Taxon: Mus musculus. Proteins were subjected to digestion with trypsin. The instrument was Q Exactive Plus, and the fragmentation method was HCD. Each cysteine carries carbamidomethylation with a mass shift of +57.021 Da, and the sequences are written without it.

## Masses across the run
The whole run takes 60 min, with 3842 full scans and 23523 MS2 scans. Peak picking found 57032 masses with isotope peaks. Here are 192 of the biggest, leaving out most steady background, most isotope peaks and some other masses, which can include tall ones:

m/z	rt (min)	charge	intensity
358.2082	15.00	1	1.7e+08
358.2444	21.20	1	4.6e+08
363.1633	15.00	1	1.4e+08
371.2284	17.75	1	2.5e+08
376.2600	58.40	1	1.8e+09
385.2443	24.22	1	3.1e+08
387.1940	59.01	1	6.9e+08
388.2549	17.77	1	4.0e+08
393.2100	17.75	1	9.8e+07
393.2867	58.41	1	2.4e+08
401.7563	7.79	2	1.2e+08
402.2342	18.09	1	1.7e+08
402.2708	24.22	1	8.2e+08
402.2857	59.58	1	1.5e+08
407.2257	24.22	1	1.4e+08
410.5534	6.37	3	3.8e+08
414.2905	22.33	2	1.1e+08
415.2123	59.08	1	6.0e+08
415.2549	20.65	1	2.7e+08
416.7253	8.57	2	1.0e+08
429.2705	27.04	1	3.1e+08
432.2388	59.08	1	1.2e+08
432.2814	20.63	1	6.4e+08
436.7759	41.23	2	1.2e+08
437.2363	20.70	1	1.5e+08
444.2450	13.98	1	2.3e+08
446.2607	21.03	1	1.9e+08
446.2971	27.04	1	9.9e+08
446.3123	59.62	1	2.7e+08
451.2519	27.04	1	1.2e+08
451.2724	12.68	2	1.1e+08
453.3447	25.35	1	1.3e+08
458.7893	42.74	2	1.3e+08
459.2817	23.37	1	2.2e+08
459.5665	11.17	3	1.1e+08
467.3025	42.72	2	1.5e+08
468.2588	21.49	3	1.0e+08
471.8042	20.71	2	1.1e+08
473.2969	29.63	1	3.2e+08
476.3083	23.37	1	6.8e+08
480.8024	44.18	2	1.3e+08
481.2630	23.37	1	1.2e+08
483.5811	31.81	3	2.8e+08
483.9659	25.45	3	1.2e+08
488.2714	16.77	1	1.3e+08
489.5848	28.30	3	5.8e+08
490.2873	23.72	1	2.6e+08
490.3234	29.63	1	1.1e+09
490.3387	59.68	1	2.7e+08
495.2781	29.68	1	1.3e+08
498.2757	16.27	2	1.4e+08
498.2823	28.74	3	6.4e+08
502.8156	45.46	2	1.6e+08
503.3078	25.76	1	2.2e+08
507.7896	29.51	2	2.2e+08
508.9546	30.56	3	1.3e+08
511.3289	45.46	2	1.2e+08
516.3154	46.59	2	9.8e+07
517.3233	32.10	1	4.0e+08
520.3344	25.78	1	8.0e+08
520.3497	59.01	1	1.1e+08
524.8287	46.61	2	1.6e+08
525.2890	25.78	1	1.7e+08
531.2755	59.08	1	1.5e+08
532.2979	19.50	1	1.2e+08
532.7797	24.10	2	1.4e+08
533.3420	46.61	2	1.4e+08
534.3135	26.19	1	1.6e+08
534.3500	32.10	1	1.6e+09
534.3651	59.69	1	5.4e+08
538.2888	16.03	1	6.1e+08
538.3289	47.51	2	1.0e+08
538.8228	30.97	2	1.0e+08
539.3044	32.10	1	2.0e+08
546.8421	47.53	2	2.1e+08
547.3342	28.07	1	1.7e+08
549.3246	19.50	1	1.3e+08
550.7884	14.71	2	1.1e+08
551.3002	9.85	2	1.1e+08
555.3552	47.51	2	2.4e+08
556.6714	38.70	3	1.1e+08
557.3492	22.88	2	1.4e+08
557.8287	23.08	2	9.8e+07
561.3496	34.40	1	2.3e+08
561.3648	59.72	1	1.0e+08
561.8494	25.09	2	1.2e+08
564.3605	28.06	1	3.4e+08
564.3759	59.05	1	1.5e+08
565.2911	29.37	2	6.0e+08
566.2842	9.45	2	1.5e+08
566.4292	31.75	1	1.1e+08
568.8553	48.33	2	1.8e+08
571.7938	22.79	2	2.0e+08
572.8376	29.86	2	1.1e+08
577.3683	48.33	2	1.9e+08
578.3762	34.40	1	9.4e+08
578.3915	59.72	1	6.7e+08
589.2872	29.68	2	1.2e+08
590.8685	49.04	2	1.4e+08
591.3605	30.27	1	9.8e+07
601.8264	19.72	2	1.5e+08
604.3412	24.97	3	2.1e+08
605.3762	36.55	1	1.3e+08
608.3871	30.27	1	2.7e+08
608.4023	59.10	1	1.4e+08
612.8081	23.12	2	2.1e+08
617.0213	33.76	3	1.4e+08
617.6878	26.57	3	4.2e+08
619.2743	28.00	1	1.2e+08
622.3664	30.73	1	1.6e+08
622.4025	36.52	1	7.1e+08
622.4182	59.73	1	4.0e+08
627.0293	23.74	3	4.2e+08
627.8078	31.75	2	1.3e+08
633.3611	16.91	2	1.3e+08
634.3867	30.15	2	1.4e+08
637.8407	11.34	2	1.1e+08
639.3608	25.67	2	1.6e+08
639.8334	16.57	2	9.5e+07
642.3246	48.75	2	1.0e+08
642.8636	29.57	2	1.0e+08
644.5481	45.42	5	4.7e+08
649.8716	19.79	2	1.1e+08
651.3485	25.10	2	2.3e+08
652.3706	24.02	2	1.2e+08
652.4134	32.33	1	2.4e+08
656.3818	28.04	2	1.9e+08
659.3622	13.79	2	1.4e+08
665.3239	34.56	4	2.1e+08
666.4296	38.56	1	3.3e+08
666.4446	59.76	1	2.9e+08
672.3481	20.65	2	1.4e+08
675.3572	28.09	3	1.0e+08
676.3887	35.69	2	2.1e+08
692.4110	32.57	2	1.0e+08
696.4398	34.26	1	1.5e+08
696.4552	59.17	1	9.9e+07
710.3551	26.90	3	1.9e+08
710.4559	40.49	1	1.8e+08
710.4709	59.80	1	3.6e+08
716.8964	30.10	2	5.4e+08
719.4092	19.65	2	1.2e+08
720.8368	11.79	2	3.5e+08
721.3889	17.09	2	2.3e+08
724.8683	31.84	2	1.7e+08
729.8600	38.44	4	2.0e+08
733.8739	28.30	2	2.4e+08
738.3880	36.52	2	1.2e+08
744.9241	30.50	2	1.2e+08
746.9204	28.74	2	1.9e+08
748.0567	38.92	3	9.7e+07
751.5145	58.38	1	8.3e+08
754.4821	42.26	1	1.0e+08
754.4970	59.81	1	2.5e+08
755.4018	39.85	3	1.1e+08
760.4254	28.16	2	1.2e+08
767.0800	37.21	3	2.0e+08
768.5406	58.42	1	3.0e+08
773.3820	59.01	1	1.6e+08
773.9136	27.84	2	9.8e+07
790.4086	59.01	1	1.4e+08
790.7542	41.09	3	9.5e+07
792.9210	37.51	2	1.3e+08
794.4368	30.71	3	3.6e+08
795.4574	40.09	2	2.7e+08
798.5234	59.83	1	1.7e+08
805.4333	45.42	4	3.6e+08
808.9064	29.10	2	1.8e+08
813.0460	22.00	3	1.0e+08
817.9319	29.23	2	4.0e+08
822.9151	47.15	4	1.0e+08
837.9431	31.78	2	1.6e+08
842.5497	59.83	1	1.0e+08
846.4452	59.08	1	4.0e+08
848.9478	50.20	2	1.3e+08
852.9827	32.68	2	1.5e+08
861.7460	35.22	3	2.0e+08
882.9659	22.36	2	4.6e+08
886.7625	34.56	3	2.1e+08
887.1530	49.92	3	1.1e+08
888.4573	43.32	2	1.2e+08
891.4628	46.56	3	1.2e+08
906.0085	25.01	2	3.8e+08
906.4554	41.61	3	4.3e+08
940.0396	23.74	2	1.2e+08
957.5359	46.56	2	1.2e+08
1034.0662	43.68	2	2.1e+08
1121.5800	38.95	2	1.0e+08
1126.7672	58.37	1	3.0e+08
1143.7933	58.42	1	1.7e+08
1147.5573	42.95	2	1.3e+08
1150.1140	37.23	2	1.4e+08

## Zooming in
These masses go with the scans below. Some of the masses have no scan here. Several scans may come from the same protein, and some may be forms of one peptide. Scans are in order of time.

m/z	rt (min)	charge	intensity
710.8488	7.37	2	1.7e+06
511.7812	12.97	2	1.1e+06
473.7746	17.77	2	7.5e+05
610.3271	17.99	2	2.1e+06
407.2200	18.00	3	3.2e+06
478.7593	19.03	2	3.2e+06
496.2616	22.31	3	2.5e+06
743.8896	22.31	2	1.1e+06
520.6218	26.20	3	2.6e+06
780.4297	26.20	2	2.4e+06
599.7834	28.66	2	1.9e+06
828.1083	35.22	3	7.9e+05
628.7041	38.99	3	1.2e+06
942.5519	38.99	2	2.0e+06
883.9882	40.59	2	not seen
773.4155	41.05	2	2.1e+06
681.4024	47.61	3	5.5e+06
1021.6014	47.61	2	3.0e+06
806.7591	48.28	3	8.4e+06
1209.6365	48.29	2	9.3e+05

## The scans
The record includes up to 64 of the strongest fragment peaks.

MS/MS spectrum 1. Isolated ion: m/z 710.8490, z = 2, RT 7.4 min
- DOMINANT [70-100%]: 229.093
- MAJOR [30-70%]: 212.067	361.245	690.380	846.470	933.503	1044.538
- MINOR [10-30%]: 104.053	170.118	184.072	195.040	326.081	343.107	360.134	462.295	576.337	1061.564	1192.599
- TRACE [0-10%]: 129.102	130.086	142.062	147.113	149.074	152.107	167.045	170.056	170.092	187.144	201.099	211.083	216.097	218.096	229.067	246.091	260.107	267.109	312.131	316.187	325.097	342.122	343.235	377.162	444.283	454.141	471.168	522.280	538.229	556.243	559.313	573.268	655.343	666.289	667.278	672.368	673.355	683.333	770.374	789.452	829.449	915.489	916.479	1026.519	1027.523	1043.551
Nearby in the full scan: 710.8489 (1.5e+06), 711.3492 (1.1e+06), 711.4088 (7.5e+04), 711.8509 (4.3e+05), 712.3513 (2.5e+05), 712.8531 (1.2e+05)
Proposed peptides:
- NNMQSGVNNTK(+86.04)K, fairly high, 90%
Fragment assignments: 104.053 = Imm-M | 129.102 = y1-H2O | 130.086 = y1-NH3 | 147.113 = y1 | 201.099 = a2 | 211.083 = b2-H2O | 212.067 = b2-NH3 | 216.097 = internal-QS | 218.096 = internal-NM-CO | 229.093 = b2 | 246.091 = internal-NM | 260.107 = internal-MQ | 316.187 = internal-TK(+86.04) | 342.122 = b3-H2O | 343.107 = b3-NH3 | 343.235 = y2-H2O | 360.134 = b3 | 361.245 = y2 | 444.283 = y3-H2O | 462.295 = y3 | 471.168 = b4-NH3 | 522.280 = y9-H2O^2 | 559.313 = y4-NH3 | 576.337 = y4 | 672.368 = y5-H2O | 673.355 = y5-NH3 | 690.380 = y5 | 789.452 = y6 | 829.449 = y7-NH3 | 846.470 = y7 | 915.489 = y8-H2O | 916.479 = y8-NH3 | 933.503 = y8 | 1043.551 = y9-H2O | 1044.538 = y9-NH3 | 1061.564 = y9 | 1192.599 = y10

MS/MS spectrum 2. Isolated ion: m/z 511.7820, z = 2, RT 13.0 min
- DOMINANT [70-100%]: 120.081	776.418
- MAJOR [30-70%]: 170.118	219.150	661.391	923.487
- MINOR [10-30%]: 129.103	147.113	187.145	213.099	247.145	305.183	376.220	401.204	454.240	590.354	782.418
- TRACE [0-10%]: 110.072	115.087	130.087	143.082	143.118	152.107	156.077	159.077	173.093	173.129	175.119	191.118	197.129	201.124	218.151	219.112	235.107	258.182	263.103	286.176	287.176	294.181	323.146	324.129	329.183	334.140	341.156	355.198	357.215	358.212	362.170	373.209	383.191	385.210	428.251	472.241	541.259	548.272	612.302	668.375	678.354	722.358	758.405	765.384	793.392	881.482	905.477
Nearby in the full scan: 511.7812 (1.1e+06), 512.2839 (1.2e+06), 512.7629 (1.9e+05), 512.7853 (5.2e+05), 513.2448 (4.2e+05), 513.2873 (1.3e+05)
Proposed peptides:
- VFDAK(+86.04)ASAK, fairly high, 90%
Fragment assignments: 120.081 = Imm-F | 129.103 = y1-H2O | 130.087 = y1-NH3 | 147.113 = y1 | 159.077 = internal-AS | 201.124 = y2-NH3 | 218.151 = y2 | 219.150 = a2 | 235.107 = internal-FD-CO | 247.145 = b2 | 258.182 = internal-AK(+86.04)-CO | 263.103 = internal-FD | 286.176 = internal-AK(+86.04) | 305.183 = y3 | 334.140 = internal-FDA | 355.198 = internal-K(+86.04)AS-H2O | 357.215 = internal-AK(+86.04)A | 358.212 = y4-H2O | 362.170 = b3 | 373.209 = internal-K(+86.04)AS | 376.220 = y4 | 401.204 = internal-DAK(+86.04) | 472.241 = internal-DAK(+86.04)A | 548.272 = internal-FDAK(+86.04) | 590.354 = y5 | 661.391 = y6 | 758.405 = y7-H2O | 776.418 = y7 | 905.477 = y8-H2O | 923.487 = y8

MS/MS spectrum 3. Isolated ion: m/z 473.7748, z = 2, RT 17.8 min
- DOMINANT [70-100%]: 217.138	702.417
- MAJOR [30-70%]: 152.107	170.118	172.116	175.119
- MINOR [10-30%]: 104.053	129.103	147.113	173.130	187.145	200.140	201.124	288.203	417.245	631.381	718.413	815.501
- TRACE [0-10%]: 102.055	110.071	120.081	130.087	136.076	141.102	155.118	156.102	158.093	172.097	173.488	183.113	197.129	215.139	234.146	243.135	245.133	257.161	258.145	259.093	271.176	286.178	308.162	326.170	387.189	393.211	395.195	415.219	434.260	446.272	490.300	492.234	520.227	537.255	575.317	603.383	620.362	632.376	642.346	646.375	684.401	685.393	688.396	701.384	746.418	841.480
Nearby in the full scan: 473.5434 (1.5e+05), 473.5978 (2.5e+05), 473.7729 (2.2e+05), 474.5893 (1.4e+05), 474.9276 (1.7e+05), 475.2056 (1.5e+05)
Proposed peptides:
- MIAK(+86.04)EIR, fairly high, 90%
Fragment assignments: 102.055 = Imm-E | 104.053 = Imm-M | 158.093 = y1-NH3 | 175.119 = y1 | 215.139 = internal-EI-CO | 217.138 = a2 | 243.135 = internal-EI | 245.133 = b2 | 271.176 = y2-NH3 | 286.178 = internal-AK(+86.04) | 288.203 = y2 | 415.219 = internal-AK(+86.04)E | 417.245 = y3 | 631.381 = y4 | 684.401 = y5-H2O | 685.393 = y5-NH3 | 702.417 = y5 | 815.501 = y6

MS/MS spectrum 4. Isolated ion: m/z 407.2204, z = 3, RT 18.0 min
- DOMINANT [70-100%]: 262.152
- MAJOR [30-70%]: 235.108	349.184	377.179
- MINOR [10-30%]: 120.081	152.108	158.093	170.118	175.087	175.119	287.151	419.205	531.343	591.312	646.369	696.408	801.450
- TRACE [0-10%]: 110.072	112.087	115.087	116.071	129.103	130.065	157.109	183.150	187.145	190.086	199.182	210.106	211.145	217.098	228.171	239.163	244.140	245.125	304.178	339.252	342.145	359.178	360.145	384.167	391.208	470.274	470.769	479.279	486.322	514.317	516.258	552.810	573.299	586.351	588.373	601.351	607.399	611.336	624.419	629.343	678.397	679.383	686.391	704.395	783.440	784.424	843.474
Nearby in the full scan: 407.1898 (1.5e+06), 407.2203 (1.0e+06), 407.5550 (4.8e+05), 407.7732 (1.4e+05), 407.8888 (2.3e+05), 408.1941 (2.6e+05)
Proposed peptides:
- DFRPLK(+86.04)DSR, fairly high, 90%
Fragment assignments: 112.087 = Imm-R-NH3 | 120.081 = Imm-F | 157.109 = y1-H2O | 158.093 = y1-NH3 | 175.119 = y1 | 183.150 = internal-PL-CO | 210.106 = b3^2 | 211.145 = internal-PL | 235.108 = a2 | 244.140 = y2-H2O | 245.125 = y2-NH3 | 262.152 = y2 | 287.151 = y4-H2O^2 | 304.178 = internal-FR | 377.179 = y3 | 391.208 = a3 | 419.205 = b3 | 470.274 = y7-H2O^2 | 470.769 = y7-NH3^2 | 479.279 = y7^2 | 514.317 = internal-FRPL | 516.258 = b4 | 552.810 = y8^2 | 573.299 = y4-H2O | 591.312 = y4 | 601.351 = a5 | 611.336 = b5-H2O | 629.343 = b5 | 686.391 = y5-H2O | 704.395 = y5 | 783.440 = y6-H2O | 784.424 = y6-NH3 | 801.450 = y6 | 843.474 = b6

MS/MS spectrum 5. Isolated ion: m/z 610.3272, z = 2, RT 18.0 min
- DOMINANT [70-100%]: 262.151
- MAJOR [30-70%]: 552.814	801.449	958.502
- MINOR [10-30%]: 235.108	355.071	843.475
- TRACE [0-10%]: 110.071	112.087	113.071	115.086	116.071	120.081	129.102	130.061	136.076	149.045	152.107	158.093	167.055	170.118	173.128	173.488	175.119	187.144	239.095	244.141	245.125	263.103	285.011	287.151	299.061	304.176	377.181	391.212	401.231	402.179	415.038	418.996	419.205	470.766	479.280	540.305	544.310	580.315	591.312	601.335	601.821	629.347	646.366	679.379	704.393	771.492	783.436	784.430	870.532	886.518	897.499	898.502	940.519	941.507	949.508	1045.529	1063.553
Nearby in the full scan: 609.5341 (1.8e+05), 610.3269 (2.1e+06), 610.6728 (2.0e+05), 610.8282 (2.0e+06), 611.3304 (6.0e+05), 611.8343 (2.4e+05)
Same neutral mass as scan 4, in a different charge state and at about the same time. Recurring here: that scan's y1, y2, y3, y4, y5, y6, y7^2 and y8^2.
Proposed peptides:
- DFRPLK(+86.04)DSR, fairly high, 90%
Fragment assignments: 112.087 = Imm-R-NH3 | 120.081 = Imm-F | 158.093 = y1-NH3 | 175.119 = y1 | 235.108 = a2 | 244.141 = y2-H2O | 245.125 = y2-NH3 | 262.151 = y2 | 263.103 = b2 | 287.151 = y4-H2O^2 | 304.176 = internal-FR | 377.181 = y3 | 391.212 = a3 | 401.231 = y6^2 | 402.179 = b3-NH3 | 419.205 = b3 | 470.766 = y7-NH3^2 | 479.280 = y7^2 | 540.305 = internal-PLK(+86.04)D | 552.814 = y8^2 | 591.312 = y4 | 629.347 = b5 | 704.393 = y5 | 783.436 = y6-H2O | 801.449 = y6 | 843.475 = b6 | 940.519 = y7-NH3 | 958.502 = b7 | 1045.529 = b8

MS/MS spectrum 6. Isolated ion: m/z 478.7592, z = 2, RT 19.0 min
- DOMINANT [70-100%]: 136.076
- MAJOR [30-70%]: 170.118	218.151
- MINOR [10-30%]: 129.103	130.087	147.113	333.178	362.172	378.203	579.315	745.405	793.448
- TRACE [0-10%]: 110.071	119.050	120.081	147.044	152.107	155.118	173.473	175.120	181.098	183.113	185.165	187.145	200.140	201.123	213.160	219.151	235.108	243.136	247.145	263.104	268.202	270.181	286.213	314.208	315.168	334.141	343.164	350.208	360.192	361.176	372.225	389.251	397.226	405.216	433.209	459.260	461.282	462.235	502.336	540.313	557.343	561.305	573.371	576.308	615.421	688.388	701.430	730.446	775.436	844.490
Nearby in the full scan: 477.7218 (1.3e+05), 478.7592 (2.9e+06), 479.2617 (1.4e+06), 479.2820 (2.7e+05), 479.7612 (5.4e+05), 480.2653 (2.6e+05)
Proposed peptides:
- YK(+86.04)VFDAK, fairly high, 90%
Fragment assignments: 120.081 = Imm-F | 129.103 = y1-H2O | 130.087 = y1-NH3 | 136.076 = Imm-Y | 147.113 = y1 | 200.140 = y2-H2O | 201.123 = y2-NH3 | 218.151 = y2 | 219.151 = internal-VF-CO | 235.108 = internal-FD-CO | 247.145 = internal-VF | 263.104 = internal-FD | 286.213 = internal-K(+86.04)V-CO | 314.208 = internal-K(+86.04)V | 315.168 = y3-H2O | 333.178 = y3 | 334.141 = internal-FDA | 350.208 = a2 | 360.192 = b2-H2O | 361.176 = b2-NH3 | 362.172 = internal-VFD | 378.203 = b2 | 397.226 = y6^2 | 433.209 = internal-VFDA | 459.260 = b3-H2O | 462.235 = y4-H2O | 561.305 = y5-H2O | 576.308 = internal-K(+86.04)VFD | 579.315 = y5 | 775.436 = y6-H2O | 793.448 = y6

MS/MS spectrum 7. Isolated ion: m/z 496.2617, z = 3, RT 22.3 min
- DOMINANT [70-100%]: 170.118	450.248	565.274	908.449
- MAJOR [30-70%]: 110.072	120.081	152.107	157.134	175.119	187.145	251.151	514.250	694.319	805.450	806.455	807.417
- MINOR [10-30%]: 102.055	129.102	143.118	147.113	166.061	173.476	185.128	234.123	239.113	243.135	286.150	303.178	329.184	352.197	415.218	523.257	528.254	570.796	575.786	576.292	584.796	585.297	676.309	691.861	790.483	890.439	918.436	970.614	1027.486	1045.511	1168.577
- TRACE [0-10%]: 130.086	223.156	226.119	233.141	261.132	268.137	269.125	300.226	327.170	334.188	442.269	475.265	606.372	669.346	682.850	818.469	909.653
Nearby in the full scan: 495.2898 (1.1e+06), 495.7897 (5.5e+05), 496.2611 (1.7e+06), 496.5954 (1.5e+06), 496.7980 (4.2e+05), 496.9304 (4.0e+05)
Proposed peptides:
- NK(+86.04)IHTLEDFQR, fairly high, 90%
Fragment assignments: 102.055 = Imm-E | 110.072 = Imm-H | 120.081 = Imm-F | 175.119 = y1 | 223.156 = internal-IH-CO | 239.113 = internal-HT | 243.135 = internal-LE | 251.151 = internal-IH | 286.150 = y2-NH3 | 303.178 = y2 | 329.184 = b2 | 334.188 = internal-IHT-H2O | 352.197 = internal-IHT | 442.269 = b3 | 450.248 = y3 | 514.250 = y8-H2O^2 | 523.257 = y8^2 | 565.274 = y4 | 570.796 = y9-H2O^2 | 676.309 = y5-H2O | 694.319 = y5 | 890.439 = y7-H2O | 908.449 = y7 | 1045.511 = y8

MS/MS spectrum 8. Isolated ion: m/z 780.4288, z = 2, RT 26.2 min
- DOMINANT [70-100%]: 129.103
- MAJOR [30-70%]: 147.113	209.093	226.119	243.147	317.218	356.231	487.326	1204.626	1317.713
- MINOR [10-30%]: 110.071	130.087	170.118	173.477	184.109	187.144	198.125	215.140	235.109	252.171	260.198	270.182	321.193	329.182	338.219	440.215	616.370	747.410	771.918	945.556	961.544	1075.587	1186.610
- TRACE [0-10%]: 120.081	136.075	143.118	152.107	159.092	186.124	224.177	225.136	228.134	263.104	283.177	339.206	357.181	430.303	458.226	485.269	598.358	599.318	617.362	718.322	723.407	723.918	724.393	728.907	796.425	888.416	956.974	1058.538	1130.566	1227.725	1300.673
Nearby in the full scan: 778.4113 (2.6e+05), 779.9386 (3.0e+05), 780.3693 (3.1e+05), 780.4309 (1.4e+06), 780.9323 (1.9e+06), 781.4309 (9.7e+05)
Proposed peptides:
- NKLENK(+86.04)MEGIGLK, fairly high, 90%
Fragment assignments: 129.103 = y1-H2O | 130.087 = y1-NH3 | 147.113 = y1 | 225.136 = b2-H2O | 226.119 = b2-NH3 | 228.134 = internal-GIG | 243.147 = b2 | 260.198 = y2 | 317.218 = y3 | 329.182 = internal-NK(+86.04) | 338.219 = b3-H2O | 339.206 = b3-NH3 | 356.231 = b3 | 357.181 = internal-LEN | 430.303 = y4 | 440.215 = internal-ENK(+86.04)-H2O | 458.226 = internal-ENK(+86.04) | 485.269 = b4 | 487.326 = y5 | 598.358 = y6-H2O | 599.318 = b5 | 616.370 = y6 | 723.407 = y12^2 | 747.410 = y7 | 771.918 = prec-NH3^2 | 796.425 = b6-NH3 | 961.544 = y8 | 1075.587 = y9 | 1130.566 = b9 | 1186.610 = y10-H2O | 1204.626 = y10 | 1300.673 = b11 | 1317.713 = y11

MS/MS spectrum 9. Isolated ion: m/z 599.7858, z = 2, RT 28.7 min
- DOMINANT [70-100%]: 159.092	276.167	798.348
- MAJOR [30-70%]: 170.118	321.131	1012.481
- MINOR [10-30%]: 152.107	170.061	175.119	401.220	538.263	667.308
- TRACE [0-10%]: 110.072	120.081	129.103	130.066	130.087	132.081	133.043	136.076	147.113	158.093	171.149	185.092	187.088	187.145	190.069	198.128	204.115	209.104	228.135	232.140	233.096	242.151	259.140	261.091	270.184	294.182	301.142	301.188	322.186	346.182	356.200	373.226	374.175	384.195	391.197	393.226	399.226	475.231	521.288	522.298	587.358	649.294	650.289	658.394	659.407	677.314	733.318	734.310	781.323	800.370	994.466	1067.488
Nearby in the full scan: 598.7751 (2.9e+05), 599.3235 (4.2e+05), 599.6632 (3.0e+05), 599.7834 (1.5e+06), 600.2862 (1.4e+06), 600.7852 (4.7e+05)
Proposed peptides:
- WK(+86.04)MEFDTR, fairly high, 90%
Fragment assignments: 120.081 = Imm-F | 158.093 = y1-NH3 | 159.092 = Imm-W | 175.119 = y1 | 233.096 = internal-ME-CO | 259.140 = y2-NH3 | 261.091 = internal-ME | 276.167 = y2 | 346.182 = internal-K(+86.04)M | 373.226 = a2 | 384.195 = b2-NH3 | 391.197 = y3 | 401.220 = b2 | 538.263 = y4 | 649.294 = y5-H2O | 667.308 = y5 | 781.323 = y6-NH3 | 798.348 = y6 | 994.466 = y7-H2O | 1012.481 = y7

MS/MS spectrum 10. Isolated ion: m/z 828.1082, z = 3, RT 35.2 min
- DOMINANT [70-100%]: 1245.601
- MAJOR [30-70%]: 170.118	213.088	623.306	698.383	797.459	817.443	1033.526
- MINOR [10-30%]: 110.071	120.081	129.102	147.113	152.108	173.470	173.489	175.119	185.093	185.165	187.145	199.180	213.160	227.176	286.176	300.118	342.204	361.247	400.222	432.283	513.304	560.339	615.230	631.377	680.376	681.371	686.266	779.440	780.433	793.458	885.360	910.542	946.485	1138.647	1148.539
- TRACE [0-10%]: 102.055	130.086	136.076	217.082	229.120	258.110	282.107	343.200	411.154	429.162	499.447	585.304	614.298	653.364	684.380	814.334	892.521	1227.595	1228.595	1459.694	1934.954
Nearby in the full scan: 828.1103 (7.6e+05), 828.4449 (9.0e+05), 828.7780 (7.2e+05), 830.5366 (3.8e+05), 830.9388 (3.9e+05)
Proposed peptides:
- LVGQGATAVLLDVPDSEGEAQAK(+86.04)K, fairly high, 90%
Fragment assignments: 102.055 = Imm-E | 129.102 = y1-H2O | 130.086 = y1-NH3 | 147.113 = y1 | 185.093 = internal-PD-CO | 185.165 = a2 | 199.180 = internal-LL-CO | 213.088 = internal-PD | 213.160 = b2 | 217.082 = internal-SE | 227.176 = internal-LL | 229.120 = internal-LD | 258.110 = internal-GEA | 282.107 = internal-PDS-H2O | 286.176 = internal-AK(+86.04) | 300.118 = internal-PDS | 342.204 = internal-LLD | 343.200 = internal-ATAV | 361.247 = y2 | 400.222 = y7-H2O^2 | 429.162 = internal-PDSE | 432.283 = y3 | 560.339 = y4 | 614.298 = y11-H2O^2 | 615.230 = internal-PDSEGE | 623.306 = y11^2 | 631.377 = y5 | 680.376 = b8-H2O | 698.383 = b8 | 779.440 = b9-H2O | 780.433 = b9-NH3 | 797.459 = b9 | 817.443 = y7 | 892.521 = b10-H2O | 910.542 = b10 | 946.485 = y8 | 1033.526 = y9 | 1138.647 = b12 | 1148.539 = y10 | 1227.595 = y11-H2O | 1228.595 = y11-H2O isotope | 1245.601 = y11 | 1459.694 = y13

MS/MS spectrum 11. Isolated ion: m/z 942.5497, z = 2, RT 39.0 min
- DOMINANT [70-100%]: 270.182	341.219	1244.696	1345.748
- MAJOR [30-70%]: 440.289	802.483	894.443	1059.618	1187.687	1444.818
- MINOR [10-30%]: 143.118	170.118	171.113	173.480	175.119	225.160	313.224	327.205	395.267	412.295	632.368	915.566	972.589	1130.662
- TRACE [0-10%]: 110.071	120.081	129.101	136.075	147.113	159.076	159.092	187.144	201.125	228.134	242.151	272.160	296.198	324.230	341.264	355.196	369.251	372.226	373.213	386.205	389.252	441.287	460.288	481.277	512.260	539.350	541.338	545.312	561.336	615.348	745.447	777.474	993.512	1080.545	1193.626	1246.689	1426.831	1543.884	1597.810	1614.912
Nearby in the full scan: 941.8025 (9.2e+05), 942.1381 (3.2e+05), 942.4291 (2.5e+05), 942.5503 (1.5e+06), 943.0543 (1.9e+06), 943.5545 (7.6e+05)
Proposed peptides:
- GLVAVVTGGASGLGLATAK(+86.04)R, fairly high, 90%
Fragment assignments: 143.118 = a2 | 159.076 = internal-TG | 171.113 = b2 | 175.119 = y1 | 201.125 = internal-VT | 228.134 = internal-GLG | 242.151 = internal-GLA | 270.182 = b3 | 313.224 = a4 | 341.219 = b4 | 369.251 = internal-VAVV | 372.226 = y2-NH3 | 389.252 = y2 | 412.295 = a5 | 440.289 = b5 | 460.288 = y3 | 539.350 = b6 | 561.336 = y4 | 615.348 = y5-NH3 | 632.368 = y5 | 802.483 = y7 | 915.566 = y8 | 972.589 = y9 | 1059.618 = y10 | 1130.662 = y11 | 1187.687 = y12 | 1244.696 = y13 | 1345.748 = y14 | 1444.818 = y15 | 1543.884 = y16 | 1614.912 = y17

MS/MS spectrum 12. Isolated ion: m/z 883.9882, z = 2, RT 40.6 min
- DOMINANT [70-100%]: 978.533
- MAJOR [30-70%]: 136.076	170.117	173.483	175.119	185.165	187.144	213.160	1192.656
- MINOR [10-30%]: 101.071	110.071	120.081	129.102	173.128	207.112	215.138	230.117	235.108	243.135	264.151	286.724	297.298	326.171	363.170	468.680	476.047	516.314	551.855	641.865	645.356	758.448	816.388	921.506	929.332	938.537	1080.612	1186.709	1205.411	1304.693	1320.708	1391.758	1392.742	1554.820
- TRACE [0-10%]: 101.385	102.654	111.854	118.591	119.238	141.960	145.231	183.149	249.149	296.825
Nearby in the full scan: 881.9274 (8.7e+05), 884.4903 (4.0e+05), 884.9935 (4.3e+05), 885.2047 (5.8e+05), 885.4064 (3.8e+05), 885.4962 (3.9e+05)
Proposed peptides:
- IVYAQK(+86.04)GYLEELVR, fairly high, 90%
Fragment assignments: 101.071 = Imm-Q | 136.076 = Imm-Y | 175.119 = y1 | 185.165 = a2 | 207.112 = internal-YA-CO | 213.160 = b2 | 215.138 = internal-LE-CO | 235.108 = internal-YA | 243.135 = internal-LE | 516.314 = y4 | 645.356 = y5 | 758.448 = y6 | 921.506 = y7 | 978.533 = y8 | 1192.656 = y9 | 1320.708 = y10 | 1391.758 = y11 | 1554.820 = y12

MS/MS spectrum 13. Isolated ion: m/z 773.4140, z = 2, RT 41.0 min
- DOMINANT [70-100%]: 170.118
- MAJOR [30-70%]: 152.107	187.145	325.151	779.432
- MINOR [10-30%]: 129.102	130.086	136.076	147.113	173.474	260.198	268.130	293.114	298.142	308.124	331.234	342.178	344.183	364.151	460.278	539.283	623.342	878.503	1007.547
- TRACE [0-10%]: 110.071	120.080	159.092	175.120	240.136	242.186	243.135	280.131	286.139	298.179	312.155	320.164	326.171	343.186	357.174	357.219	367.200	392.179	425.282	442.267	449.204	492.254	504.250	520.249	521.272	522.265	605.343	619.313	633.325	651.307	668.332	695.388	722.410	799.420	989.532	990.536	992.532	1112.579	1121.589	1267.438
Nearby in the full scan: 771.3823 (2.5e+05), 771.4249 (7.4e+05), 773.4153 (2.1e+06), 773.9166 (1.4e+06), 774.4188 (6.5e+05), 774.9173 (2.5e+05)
Proposed peptides: unknown

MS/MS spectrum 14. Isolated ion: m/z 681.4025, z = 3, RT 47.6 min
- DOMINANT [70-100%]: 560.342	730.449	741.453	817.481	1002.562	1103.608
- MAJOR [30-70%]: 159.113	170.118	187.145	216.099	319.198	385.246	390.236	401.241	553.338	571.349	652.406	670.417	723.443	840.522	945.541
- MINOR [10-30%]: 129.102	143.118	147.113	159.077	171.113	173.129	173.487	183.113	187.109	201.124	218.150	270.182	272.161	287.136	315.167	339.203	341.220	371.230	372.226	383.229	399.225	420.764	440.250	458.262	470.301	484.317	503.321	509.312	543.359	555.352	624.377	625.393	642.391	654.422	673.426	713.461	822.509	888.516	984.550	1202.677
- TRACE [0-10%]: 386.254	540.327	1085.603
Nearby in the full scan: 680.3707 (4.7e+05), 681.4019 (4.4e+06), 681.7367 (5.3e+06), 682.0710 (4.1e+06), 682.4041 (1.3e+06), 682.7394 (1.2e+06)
Proposed peptides:
- SVK(+86.04)GLVAVVTGGASGLGLATAK, fairly high, 90%
Fragment assignments: 129.102 = y1-H2O | 143.118 = internal-GL-CO | 147.113 = y1 | 159.077 = internal-TG | 159.113 = a2 | 171.113 = internal-GL | 187.109 = b2 | 201.124 = b3^2 | 216.099 = internal-TGG | 218.150 = y2 | 270.182 = internal-GLV | 272.161 = y6-NH3^2 | 287.136 = internal-TGGA | 315.167 = internal-VTGG | 319.198 = y3 | 341.220 = internal-GLVA | 371.230 = b7^2 | 372.226 = y4-H2O | 383.229 = b3-H2O | 385.246 = internal-K(+86.04)GL | 390.236 = y4 | 401.241 = b3 | 420.764 = b8^2 | 440.250 = b4-H2O | 458.262 = b4 | 470.301 = b9^2 | 484.317 = internal-VK(+86.04)GL | 503.321 = y5 | 540.327 = b11-H2O^2 | 553.338 = b5-H2O | 560.342 = y6 | 571.349 = b5 | 652.406 = b6-H2O | 670.417 = b6 | 673.426 = y7 | 713.461 = a7 | 723.443 = b7-H2O | 730.449 = y8 | 741.453 = b7 | 817.481 = y9 | 822.509 = b8-H2O | 840.522 = b8 | 888.516 = y10 | 945.541 = y11 | 984.550 = y12-H2O | 1002.562 = y12 | 1085.603 = y13-H2O | 1103.608 = y13 | 1202.677 = y14

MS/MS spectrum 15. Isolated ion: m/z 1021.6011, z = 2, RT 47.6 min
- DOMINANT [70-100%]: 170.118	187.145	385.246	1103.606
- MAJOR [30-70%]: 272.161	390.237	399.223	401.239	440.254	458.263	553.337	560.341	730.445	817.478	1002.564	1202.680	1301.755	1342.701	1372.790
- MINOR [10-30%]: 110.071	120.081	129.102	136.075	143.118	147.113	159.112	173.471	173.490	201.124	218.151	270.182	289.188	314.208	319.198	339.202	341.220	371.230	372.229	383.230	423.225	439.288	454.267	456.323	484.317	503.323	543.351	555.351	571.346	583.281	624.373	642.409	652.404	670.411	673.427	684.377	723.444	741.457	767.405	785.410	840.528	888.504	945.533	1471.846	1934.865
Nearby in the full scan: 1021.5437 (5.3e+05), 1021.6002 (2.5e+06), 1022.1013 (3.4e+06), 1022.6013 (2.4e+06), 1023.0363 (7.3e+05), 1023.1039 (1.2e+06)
The same neutral mass as scan 14, at another charge and at about the same time. The peaks in common include that scan's y7, y8, y9, y10, y11, y12, y13 and y14.
Proposed peptides:
- SVK(+86.04)GLVAVVTGGASGLGLATAK, fairly high, 90%
Fragment assignments: 129.102 = y1-H2O | 147.113 = y1 | 159.112 = a2 | 201.124 = y2-NH3 | 218.151 = y2 | 270.182 = internal-GLV | 272.161 = internal-K(+86.04)G | 314.208 = internal-VK(+86.04) | 319.198 = y3 | 341.220 = internal-GLVA | 371.230 = internal-VK(+86.04)G | 372.229 = y4-H2O | 383.230 = b3-H2O | 385.246 = internal-K(+86.04)GL | 390.237 = y4 | 401.239 = b3 | 440.254 = b4-H2O | 458.263 = b4 | 484.317 = internal-VK(+86.04)GL | 503.323 = y5 | 543.351 = a5 | 553.337 = b5-H2O | 560.341 = y6 | 571.346 = b5 | 652.404 = b6-H2O | 670.411 = b6 | 673.427 = y7 | 723.444 = b7-H2O | 730.445 = y8 | 741.457 = b7 | 817.478 = y9 | 840.528 = b8 | 888.504 = y10 | 945.533 = y11 | 1002.564 = y12 | 1103.606 = y13 | 1202.680 = y14 | 1301.755 = y15 | 1372.790 = y16 | 1471.846 = y17

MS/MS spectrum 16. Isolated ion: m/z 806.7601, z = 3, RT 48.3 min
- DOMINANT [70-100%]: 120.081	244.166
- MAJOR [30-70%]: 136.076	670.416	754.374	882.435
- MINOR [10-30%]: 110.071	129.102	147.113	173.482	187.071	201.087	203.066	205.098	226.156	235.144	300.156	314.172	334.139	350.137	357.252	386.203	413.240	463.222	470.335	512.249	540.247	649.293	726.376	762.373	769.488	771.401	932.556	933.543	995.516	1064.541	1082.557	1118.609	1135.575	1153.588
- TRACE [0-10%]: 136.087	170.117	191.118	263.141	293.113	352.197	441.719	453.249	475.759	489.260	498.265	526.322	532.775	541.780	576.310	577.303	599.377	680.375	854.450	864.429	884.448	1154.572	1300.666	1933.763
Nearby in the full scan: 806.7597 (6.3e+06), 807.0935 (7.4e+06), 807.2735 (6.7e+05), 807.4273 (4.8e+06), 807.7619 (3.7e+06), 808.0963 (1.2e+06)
Proposed peptides:
- SDVTHK(+86.04)QLSAFGEYVAEILPK, fairly high, 90%
Fragment assignments: 110.071 = Imm-H | 120.081 = Imm-F | 129.102 = y1-H2O | 136.076 = Imm-Y | 147.113 = y1 | 187.071 = internal-GE | 201.087 = internal-AE | 203.066 = b2 | 205.098 = internal-FG | 226.156 = y2-H2O | 235.144 = internal-YV-CO | 244.166 = y2 | 263.141 = internal-YV | 293.113 = internal-EY | 300.156 = internal-VAE | 314.172 = internal-AEI | 334.139 = internal-FGE | 350.137 = internal-GEY | 352.197 = internal-HK(+86.04) | 357.252 = y3 | 413.240 = internal-VAEI | 441.719 = b7^2 | 453.249 = internal-THK(+86.04) | 463.222 = internal-EYVA | 470.335 = y4 | 489.260 = b8-H2O^2 | 498.265 = b8^2 | 512.249 = a5 | 532.775 = b9-H2O^2 | 540.247 = b5 | 541.780 = b9^2 | 577.303 = b10^2 | 599.377 = y5 | 670.416 = y6 | 726.376 = a6 | 754.374 = b6 | 769.488 = y7 | 864.429 = b7-H2O | 882.435 = b7 | 932.556 = y8 | 995.516 = b8 | 1064.541 = b9-H2O | 1082.557 = b9 | 1118.609 = y10 | 1135.575 = b10-H2O | 1153.588 = b10 | 1300.666 = b11

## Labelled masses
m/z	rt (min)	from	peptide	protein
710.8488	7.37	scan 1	NNMQSGVNNTK(+86.04)K	Ndufs4
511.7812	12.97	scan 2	VFDAK(+86.04)ASAK	Hnrnpll
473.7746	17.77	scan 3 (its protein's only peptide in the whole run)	MIAK(+86.04)EIR	Rapgef2 (rests on one peptide)
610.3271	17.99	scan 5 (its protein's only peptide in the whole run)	DFRPLK(+86.04)DSR	Cadm1 (rests on one peptide)
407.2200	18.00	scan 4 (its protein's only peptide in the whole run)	DFRPLK(+86.04)DSR	Cadm1 (rests on one peptide)
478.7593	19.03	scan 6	YK(+86.04)VFDAK	Hnrnpll
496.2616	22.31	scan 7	NK(+86.04)IHTLEDFQR	Hsd17b10
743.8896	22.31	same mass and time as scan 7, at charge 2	NK(+86.04)IHTLEDFQR	Hsd17b10
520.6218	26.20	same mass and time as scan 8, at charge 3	NKLENK(+86.04)MEGIGLK	Arl6ip5
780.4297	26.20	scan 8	NKLENK(+86.04)MEGIGLK	Arl6ip5
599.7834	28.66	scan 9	WK(+86.04)MEFDTR	Ndufs4
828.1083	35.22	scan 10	LVGQGATAVLLDVPDSEGEAQAK(+86.04)K	Hsd17b10
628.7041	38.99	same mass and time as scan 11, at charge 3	GLVAVVTGGASGLGLATAK(+86.04)R	Hsd17b10
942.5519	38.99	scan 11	GLVAVVTGGASGLGLATAK(+86.04)R	Hsd17b10
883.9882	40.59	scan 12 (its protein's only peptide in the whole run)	IVYAQK(+86.04)GYLEELVR	Rundc3a (rests on one peptide)
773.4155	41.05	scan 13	unknown	-
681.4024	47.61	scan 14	SVK(+86.04)GLVAVVTGGASGLGLATAK	Hsd17b10
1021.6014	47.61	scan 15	SVK(+86.04)GLVAVVTGGASGLGLATAK	Hsd17b10
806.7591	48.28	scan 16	SDVTHK(+86.04)QLSAFGEYVAEILPK	Ndufs3
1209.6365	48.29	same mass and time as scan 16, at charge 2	SDVTHK(+86.04)QLSAFGEYVAEILPK	Ndufs3

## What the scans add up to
- Scans 1 and 9: 2 peptides of NADH dehydrogenase [ubiquinone] iron-sulfur protein 4, mitochondrial (Ndufs4, Q9CXZ1). These scans cover residues 85-104 of its 175 residues.
- Scans 2 and 6: 2 peptides of Heterogeneous nuclear ribonucleoprotein L-like (Hnrnpll, Q921F4). These scans cover residues 534-544 of its 591 residues.
- Scans 7, 10, 11, 14 and 15: 4 peptides of 3-hydroxyacyl-CoA dehydrogenase type-2 (Hsd17b10, A2AFQ2). These scans cover residues 7-53 and 106-116 of its 271 residues.